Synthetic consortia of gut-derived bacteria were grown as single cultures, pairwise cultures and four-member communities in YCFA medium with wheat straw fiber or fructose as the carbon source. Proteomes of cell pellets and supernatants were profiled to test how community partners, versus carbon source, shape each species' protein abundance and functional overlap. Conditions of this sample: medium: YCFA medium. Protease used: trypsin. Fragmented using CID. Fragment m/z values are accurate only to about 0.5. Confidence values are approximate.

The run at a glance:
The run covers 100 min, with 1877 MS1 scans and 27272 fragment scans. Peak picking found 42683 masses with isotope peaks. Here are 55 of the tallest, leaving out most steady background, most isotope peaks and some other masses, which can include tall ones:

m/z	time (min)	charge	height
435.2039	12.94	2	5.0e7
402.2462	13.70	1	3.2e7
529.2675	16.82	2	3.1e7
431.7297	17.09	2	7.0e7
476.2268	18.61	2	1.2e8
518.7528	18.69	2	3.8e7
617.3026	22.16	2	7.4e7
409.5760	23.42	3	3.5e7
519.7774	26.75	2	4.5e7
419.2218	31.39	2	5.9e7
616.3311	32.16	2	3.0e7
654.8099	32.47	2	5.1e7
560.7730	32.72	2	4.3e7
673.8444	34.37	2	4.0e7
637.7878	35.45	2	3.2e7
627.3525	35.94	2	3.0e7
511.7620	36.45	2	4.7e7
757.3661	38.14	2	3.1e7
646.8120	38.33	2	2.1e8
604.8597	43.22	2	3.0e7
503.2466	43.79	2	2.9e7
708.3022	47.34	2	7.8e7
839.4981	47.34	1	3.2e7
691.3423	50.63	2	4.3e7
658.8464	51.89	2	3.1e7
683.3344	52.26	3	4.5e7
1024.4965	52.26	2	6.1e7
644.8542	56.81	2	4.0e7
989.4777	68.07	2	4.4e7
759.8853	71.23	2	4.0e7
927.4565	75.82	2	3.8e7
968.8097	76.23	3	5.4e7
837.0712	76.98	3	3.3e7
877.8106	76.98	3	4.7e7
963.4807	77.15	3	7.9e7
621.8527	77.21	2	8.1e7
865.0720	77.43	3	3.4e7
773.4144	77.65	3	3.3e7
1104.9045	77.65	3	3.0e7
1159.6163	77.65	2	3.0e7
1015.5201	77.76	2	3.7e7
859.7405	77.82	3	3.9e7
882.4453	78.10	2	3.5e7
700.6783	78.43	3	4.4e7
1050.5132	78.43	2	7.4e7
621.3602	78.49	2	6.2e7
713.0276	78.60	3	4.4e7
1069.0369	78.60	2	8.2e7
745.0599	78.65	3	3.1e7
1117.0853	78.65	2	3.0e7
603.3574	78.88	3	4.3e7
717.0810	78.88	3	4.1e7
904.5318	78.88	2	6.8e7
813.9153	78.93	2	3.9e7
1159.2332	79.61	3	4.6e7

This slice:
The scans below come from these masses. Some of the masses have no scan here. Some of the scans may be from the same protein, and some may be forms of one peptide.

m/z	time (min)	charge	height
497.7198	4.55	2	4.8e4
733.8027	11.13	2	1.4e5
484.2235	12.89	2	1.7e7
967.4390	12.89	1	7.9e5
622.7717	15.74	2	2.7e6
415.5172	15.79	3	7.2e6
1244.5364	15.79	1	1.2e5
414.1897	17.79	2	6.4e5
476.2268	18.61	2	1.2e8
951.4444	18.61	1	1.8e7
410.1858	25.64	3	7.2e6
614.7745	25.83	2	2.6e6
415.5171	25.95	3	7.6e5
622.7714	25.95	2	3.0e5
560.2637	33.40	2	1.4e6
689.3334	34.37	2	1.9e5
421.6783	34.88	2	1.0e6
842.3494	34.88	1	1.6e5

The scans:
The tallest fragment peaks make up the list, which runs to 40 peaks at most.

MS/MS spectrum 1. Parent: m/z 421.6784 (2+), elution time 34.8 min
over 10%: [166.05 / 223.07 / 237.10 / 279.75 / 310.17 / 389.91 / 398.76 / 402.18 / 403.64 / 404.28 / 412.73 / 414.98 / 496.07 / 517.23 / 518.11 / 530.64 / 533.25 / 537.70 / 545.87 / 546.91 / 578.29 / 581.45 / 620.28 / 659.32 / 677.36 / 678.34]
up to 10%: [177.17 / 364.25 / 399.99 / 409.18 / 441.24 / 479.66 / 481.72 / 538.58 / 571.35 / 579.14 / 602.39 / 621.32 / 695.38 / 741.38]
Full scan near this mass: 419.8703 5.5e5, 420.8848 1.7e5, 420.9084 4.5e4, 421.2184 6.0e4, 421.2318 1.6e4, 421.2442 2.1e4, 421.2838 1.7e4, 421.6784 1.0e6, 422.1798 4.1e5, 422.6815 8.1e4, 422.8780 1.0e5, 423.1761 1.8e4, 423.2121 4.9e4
Assigned peaks:
- y1, 166.05
- y2, 223.07
- a2, 237.10
- y3, 310.17
- b3, 402.18
- precursor-H2O^2, 412.73
- y4, 441.24
- b4, 533.25
- y5, 578.29
- y5 isotope, 579.14
- b5, 620.28
- b5 isotope, 621.32
- b6-H2O, 659.32
- b6, 677.36
- b6 isotope, 678.34
- y6, 741.38
Assignment: TYHMSGF (0.99)
Source protein: Arabinogalactan oligomer / maltooligosaccharide transport system substrate-binding protein (SAMN02745229_03142, A0A1M6BE07, Butyrivibrio fibrisolvens)

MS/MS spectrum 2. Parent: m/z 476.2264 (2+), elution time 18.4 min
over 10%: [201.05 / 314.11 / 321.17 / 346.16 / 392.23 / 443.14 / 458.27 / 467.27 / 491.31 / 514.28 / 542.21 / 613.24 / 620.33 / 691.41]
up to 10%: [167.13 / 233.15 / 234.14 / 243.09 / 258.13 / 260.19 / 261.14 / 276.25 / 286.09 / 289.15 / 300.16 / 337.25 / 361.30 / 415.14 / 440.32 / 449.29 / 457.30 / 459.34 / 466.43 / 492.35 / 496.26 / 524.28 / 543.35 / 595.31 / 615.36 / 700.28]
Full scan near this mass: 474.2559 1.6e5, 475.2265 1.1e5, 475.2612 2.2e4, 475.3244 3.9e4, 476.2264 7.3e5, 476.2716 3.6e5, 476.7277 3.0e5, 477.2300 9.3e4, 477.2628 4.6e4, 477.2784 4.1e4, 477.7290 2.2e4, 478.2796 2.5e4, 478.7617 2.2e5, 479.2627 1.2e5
Assigned peaks:
- a2, 233.15
- y2, 234.14
- b2-H2O, 243.09
- b2, 261.14
- b3-H2O, 314.11
- y3, 321.17
- y7^2, 346.16
- y4, 392.23
- b4-H2O, 443.14
- precursor-H2O^2, 467.27
- y5, 491.31
- y5 isotope, 492.35
- b5-H2O, 542.21
- b5-H2O isotope, 543.35
- b6-H2O, 613.24
- y6, 620.33
- y7, 691.41
- b7-H2O, 700.28
Assignment: EMAEVASSK (0.99)
Source protein: Arabinogalactan oligomer / maltooligosaccharide transport system substrate-binding protein (SAMN02745229_03142, A0A1M6BE07, Butyrivibrio fibrisolvens)

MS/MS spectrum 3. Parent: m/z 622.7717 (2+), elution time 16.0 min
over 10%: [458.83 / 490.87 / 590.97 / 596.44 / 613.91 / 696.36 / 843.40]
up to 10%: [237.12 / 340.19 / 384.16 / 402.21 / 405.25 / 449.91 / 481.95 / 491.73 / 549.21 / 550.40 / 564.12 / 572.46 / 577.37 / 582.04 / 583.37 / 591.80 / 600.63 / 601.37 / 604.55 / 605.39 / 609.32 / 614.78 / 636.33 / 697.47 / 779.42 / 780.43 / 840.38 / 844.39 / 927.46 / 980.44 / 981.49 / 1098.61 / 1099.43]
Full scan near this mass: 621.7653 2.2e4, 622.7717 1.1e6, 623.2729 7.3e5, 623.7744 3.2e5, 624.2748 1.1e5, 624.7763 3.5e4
Against scan 1, the neutral mass is about 402.19 Da heavier. The peaks in common include scan 1's b3. Shifted by that mass: scan 1's y4 to 843.40 (y8 here), y5 to 980.44 (y9 here).
Assigned peaks:
- a2, 237.12
- b3-H2O, 384.16
- b3, 402.21
- y4, 405.25
- y9^2, 490.87
- b4, 549.21
- b4 isotope, 550.40
- y10^2, 572.46
- y6, 609.32
- precursor-H2O^2, 613.91
- b5, 636.33
- y7, 696.36
- y7 isotope, 697.47
- b7, 840.38
- y8, 843.40
- y8 isotope, 844.39
- b8, 927.46
- y9, 980.44
- y9 isotope, 981.49
Assignment: TYHM[+15.9949]SGFSGNK (0.99)
Source protein: Arabinogalactan oligomer / maltooligosaccharide transport system substrate-binding protein (SAMN02745229_03142, A0A1M6BE07, Butyrivibrio fibrisolvens)

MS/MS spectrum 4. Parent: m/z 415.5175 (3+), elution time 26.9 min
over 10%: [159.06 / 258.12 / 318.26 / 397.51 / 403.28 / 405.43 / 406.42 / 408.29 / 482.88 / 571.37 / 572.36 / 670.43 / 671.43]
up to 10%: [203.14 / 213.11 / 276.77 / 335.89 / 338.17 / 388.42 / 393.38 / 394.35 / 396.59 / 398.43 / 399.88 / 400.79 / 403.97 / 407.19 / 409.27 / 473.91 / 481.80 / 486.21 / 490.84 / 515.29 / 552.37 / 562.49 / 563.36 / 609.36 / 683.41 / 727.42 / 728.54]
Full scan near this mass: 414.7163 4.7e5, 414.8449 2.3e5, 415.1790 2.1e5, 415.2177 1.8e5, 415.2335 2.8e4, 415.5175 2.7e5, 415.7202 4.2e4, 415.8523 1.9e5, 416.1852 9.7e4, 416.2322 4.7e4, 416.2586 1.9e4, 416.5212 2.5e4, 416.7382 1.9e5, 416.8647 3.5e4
The same neutral mass as scan 3, at another charge, but 11 min later. Recurring here: scan 3's y4, y6 and y9^2.
Assigned peaks:
- y5^2, 276.77
- y3, 318.26
- y4, 405.43
- y9^2, 490.84
- y5, 552.37
- y6, 609.36
Assignment: TYHM[+15.9949]SGFSGNK (0.99)
Source protein: Arabinogalactan oligomer / maltooligosaccharide transport system substrate-binding protein (SAMN02745229_03142, A0A1M6BE07, Butyrivibrio fibrisolvens)

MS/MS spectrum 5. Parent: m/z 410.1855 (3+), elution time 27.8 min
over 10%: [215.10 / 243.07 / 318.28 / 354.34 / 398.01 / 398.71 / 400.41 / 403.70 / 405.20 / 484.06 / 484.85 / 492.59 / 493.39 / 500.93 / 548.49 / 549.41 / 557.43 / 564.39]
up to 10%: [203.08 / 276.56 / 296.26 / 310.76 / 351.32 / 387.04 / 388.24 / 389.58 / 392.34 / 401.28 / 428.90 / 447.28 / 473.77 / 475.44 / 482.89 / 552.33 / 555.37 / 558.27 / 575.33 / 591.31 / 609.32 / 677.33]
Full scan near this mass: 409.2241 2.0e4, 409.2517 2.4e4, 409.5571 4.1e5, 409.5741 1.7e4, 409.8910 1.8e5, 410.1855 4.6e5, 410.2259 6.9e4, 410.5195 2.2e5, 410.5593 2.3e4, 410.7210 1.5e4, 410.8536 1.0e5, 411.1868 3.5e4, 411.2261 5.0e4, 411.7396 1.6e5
Compared with scan 3, the neutral mass is about 15.99 Da lighter. Shared peaks include that scan's y4 and y6. Moved by the same mass, divided by the ion's charge: scan 3's y9^2 to 482.89, y10^2 to 564.39.
Assigned peaks:
- y4^2, 203.08
- y2-H2O, 243.07
- y5^2, 276.56
- b5^2, 310.76
- y3, 318.28
- y4-NH3, 388.24
- b7-H2O^2, 403.70
- y4, 405.20
- y9^2, 482.89
- y5, 552.33
- y10^2, 564.39
- y6-H2O, 591.31
- y6, 609.32
- b6, 677.33
Assignment: TYHMSGFSGNK (0.99)
Source protein: Arabinogalactan oligomer / maltooligosaccharide transport system substrate-binding protein (SAMN02745229_03142, A0A1M6BE07, Butyrivibrio fibrisolvens)

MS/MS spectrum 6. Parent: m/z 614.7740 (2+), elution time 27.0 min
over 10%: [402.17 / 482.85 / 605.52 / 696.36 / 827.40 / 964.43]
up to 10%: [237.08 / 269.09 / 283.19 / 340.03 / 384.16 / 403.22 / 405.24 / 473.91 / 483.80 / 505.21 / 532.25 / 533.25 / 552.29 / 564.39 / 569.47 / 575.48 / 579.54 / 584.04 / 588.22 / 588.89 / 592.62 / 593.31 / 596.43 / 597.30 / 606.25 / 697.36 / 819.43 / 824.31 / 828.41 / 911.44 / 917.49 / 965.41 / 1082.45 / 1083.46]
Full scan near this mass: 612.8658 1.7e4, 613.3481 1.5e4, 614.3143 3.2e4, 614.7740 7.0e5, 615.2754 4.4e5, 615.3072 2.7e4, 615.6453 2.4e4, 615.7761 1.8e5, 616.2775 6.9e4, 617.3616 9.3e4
The same neutral mass as scan 5, in a different charge state. Shared peaks include scan 5's y4, y9^2 and y10^2.
Assigned peaks:
- b3-H2O, 384.16
- b3, 402.17
- b3 isotope, 403.22
- y4, 405.24
- y9-H2O^2, 473.91
- y9^2, 482.85
- b4, 533.25
- y10^2, 564.39
- precursor-H2O^2, 605.52
- y7, 696.36
- y7 isotope, 697.36
- b7, 824.31
- y8, 827.40
- y8 isotope, 828.41
- b8, 911.44
- y9, 964.43
- y9 isotope, 965.41
- b10, 1082.45
Assignment: TYHMSGFSGNK (0.99)
Source protein: Arabinogalactan oligomer / maltooligosaccharide transport system substrate-binding protein (SAMN02745229_03142, A0A1M6BE07, Butyrivibrio fibrisolvens)

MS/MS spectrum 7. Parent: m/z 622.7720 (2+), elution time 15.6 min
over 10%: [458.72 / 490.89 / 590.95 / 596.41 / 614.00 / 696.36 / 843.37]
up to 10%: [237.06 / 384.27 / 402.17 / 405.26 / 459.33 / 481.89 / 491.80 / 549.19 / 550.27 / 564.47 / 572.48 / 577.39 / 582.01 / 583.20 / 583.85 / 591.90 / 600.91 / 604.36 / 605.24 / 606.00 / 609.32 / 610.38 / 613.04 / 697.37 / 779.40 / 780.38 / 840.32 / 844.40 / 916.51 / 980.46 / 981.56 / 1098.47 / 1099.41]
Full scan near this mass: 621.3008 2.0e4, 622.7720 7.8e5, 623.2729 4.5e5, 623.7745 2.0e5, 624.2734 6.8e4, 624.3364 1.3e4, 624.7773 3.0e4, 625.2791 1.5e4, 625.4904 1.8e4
The same precursor as scan 3 and at about the same time. The peaks in common include scan 3's b7, y4, y6, y7, y8, y9, y9^2 and y10^2.
Assigned peaks:
- a2, 237.06
- b3-H2O, 384.27
- b3, 402.17
- y4, 405.26
- y9^2, 490.89
- b4, 549.19
- b4 isotope, 550.27
- y10^2, 572.48
- y6, 609.32
- y6 isotope, 610.38
- precursor-H2O^2, 614.00
- y7, 696.36
- y7 isotope, 697.37
- b7, 840.32
- y8, 843.37
- y8 isotope, 844.40
- y9, 980.46
- y9 isotope, 981.56
- b10, 1098.47
Assignment: TYHM[+15.9949]SGFSGNK (0.99)
Source protein: Arabinogalactan oligomer / maltooligosaccharide transport system substrate-binding protein (SAMN02745229_03142, A0A1M6BE07, Butyrivibrio fibrisolvens)

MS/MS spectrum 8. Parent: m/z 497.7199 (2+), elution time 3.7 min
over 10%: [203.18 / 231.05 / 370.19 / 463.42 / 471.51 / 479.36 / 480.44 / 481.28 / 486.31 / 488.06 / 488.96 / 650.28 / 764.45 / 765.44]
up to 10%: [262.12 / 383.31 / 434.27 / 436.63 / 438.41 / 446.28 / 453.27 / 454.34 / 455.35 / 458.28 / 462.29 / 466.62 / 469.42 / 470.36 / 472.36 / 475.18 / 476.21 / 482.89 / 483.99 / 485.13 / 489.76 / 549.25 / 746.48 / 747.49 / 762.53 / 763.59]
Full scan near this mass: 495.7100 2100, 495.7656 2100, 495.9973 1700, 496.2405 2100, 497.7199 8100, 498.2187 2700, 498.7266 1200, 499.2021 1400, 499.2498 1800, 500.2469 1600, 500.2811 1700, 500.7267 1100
Assigned peaks:
- a2, 203.18
- b2, 231.05
- y2, 262.12
- y4, 434.27
- b4, 446.28
- precursor-H2O^2, 488.96
- y5, 549.25
- y6, 650.28
- y7, 764.45
- y7 isotope, 765.44
Assignment: TENTDATDK (0.99)
Source protein: Arabinogalactan oligomer / maltooligosaccharide transport system substrate-binding protein (SAMN02745229_03142, A0A1M6BE07, Butyrivibrio fibrisolvens)

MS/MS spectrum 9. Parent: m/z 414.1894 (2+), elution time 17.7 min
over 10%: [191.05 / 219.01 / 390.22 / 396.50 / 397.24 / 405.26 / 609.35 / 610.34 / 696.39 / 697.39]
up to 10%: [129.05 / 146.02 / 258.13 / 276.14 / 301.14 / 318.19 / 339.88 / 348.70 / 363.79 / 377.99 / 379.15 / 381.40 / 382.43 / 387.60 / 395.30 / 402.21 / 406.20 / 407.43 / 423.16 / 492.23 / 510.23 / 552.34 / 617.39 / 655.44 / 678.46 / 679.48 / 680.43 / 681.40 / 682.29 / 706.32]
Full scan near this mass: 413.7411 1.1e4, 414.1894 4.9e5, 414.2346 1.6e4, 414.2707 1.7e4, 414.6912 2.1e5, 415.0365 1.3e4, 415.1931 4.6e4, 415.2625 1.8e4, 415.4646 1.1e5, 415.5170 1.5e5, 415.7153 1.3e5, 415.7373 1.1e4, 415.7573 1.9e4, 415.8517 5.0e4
Compared with scan 6, the neutral mass is about 401.17 Da lighter. The peaks in common include that scan's y7. Shifted by that mass: that scan's b7 to 423.16 (b4 here), b8 to 510.23 (b5 here).
Assigned peaks:
- y1-H2O, 129.05
- a2, 191.05
- b2, 219.01
- b3-H2O, 258.13
- b3, 276.14
- y3, 318.19
- y7^2, 348.70
- a4, 395.30
- b4, 423.16
- b5-H2O, 492.23
- b5, 510.23
- y5, 552.34
- y6, 609.35
- y6 isotope, 610.34
- y7-H2O, 678.46
- y7-H2O isotope, 679.48
- y7, 696.39
- y7 isotope, 697.39
Assignment: MSGFSGNK (0.99)
Source protein: Arabinogalactan oligomer / maltooligosaccharide transport system substrate-binding protein (SAMN02745229_03142, A0A1M6BE07, Butyrivibrio fibrisolvens)

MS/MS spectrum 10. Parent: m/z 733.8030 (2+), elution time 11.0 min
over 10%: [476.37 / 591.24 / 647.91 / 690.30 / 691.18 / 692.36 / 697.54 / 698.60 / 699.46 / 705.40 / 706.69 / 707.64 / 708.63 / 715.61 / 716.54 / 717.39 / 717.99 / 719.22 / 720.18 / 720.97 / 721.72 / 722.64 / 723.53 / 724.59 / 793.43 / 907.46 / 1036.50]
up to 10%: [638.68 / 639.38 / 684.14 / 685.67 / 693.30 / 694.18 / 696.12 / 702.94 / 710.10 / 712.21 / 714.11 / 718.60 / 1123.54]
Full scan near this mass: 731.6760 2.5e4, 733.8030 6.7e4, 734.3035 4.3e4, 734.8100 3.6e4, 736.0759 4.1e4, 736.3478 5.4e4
Assigned peaks:
- y4, 476.37
- y5, 591.24
- y12^2, 647.91
- y6, 692.36
- y6 isotope, 693.30
- y13^2, 705.40
- y7, 793.43
- y8, 907.46
- y9, 1036.50
- y10, 1123.54
Assignment: GDNGSENTTDNSQK (0.99)
Source protein: Arabinogalactan oligomer / maltooligosaccharide transport system substrate-binding protein (SAMN02745229_03142, A0A1M6BE07, Butyrivibrio fibrisolvens)

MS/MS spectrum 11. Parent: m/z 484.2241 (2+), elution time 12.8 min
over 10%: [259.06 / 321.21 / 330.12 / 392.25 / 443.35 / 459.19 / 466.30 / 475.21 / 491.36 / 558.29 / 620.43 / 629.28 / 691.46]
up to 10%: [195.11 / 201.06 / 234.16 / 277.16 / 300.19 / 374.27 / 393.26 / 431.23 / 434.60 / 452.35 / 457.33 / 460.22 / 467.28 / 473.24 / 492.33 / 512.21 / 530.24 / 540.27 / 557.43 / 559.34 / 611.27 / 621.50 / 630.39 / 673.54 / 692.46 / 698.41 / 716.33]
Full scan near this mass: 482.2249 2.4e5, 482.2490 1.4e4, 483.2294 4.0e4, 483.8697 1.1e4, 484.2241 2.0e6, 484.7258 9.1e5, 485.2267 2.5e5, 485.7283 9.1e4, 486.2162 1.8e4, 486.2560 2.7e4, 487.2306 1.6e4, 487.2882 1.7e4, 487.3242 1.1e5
Compared with scan 2, the neutral mass is about 16.00 Da heavier. Recurring here: scan 2's y2, y3, y4, y5, y6 and y7. Shifted by that mass: scan 2's b2 to 277.16.
Assigned peaks:
- y2, 234.16
- b2-H2O, 259.06
- b2, 277.16
- y3, 321.21
- b3-H2O, 330.12
- y4-H2O, 374.27
- y4, 392.25
- y4 isotope, 393.26
- b4-H2O, 459.19
- b4-H2O isotope, 460.22
- y5-H2O, 473.24
- precursor-H2O^2, 475.21
- y5, 491.36
- y5 isotope, 492.33
- b5-H2O, 558.29
- b5-H2O isotope, 559.34
- y6, 620.43
- y6 isotope, 621.50
- b6-H2O, 629.28
- b6-H2O isotope, 630.39
- y7, 691.46
- y7 isotope, 692.46
- b7-H2O, 716.33
Assignment: EM[+15.9949]AEVASSK (0.99)
Source protein: Arabinogalactan oligomer / maltooligosaccharide transport system substrate-binding protein (SAMN02745229_03142, A0A1M6BE07, Butyrivibrio fibrisolvens)

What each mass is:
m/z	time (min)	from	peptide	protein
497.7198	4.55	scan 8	TENTDATDK	Arabinogalactan oligomer / maltooligosaccharide transport system substrate-binding protein (A0A1M6BE07)
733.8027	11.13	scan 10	GDNGSENTTDNSQK	Arabinogalactan oligomer / maltooligosaccharide transport system substrate-binding protein (A0A1M6BE07)
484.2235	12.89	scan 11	EM[+15.9949]AEVASSK	Arabinogalactan oligomer / maltooligosaccharide transport system substrate-binding protein (A0A1M6BE07)
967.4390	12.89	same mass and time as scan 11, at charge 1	EM[+15.9949]AEVASSK	Arabinogalactan oligomer / maltooligosaccharide transport system substrate-binding protein (A0A1M6BE07)
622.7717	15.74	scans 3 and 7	TYHM[+15.9949]SGFSGNK	Arabinogalactan oligomer / maltooligosaccharide transport system substrate-binding protein (A0A1M6BE07)
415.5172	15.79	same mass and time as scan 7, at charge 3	TYHM[+15.9949]SGFSGNK	Arabinogalactan oligomer / maltooligosaccharide transport system substrate-binding protein (A0A1M6BE07)
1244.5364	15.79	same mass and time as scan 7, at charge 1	TYHM[+15.9949]SGFSGNK	Arabinogalactan oligomer / maltooligosaccharide transport system substrate-binding protein (A0A1M6BE07)
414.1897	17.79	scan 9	MSGFSGNK	Arabinogalactan oligomer / maltooligosaccharide transport system substrate-binding protein (A0A1M6BE07)
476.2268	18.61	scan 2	EMAEVASSK	Arabinogalactan oligomer / maltooligosaccharide transport system substrate-binding protein (A0A1M6BE07)
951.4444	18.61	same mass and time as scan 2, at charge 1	EMAEVASSK	Arabinogalactan oligomer / maltooligosaccharide transport system substrate-binding protein (A0A1M6BE07)
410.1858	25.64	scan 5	TYHMSGFSGNK	Arabinogalactan oligomer / maltooligosaccharide transport system substrate-binding protein (A0A1M6BE07)
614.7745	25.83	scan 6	TYHMSGFSGNK	Arabinogalactan oligomer / maltooligosaccharide transport system substrate-binding protein (A0A1M6BE07)
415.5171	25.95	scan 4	TYHM[+15.9949]SGFSGNK	Arabinogalactan oligomer / maltooligosaccharide transport system substrate-binding protein (A0A1M6BE07)
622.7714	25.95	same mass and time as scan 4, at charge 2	TYHM[+15.9949]SGFSGNK	Arabinogalactan oligomer / maltooligosaccharide transport system substrate-binding protein (A0A1M6BE07)
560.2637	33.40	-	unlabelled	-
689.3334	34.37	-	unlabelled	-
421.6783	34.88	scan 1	TYHMSGF	Arabinogalactan oligomer / maltooligosaccharide transport system substrate-binding protein (A0A1M6BE07)
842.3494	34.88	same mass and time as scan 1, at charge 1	TYHMSGF	Arabinogalactan oligomer / maltooligosaccharide transport system substrate-binding protein (A0A1M6BE07)

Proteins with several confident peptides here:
- Scans 1, 2, 3, 4, 5, 6, 7, 8, 9, 10 and 11: 6 peptides of Arabinogalactan oligomer / maltooligosaccharide transport system substrate-binding protein (SAMN02745229_03142, A0A1M6BE07, Butyrivibrio fibrisolvens). These scans cover residues 23-45, 266-274 and 324-334 of its 452 residues.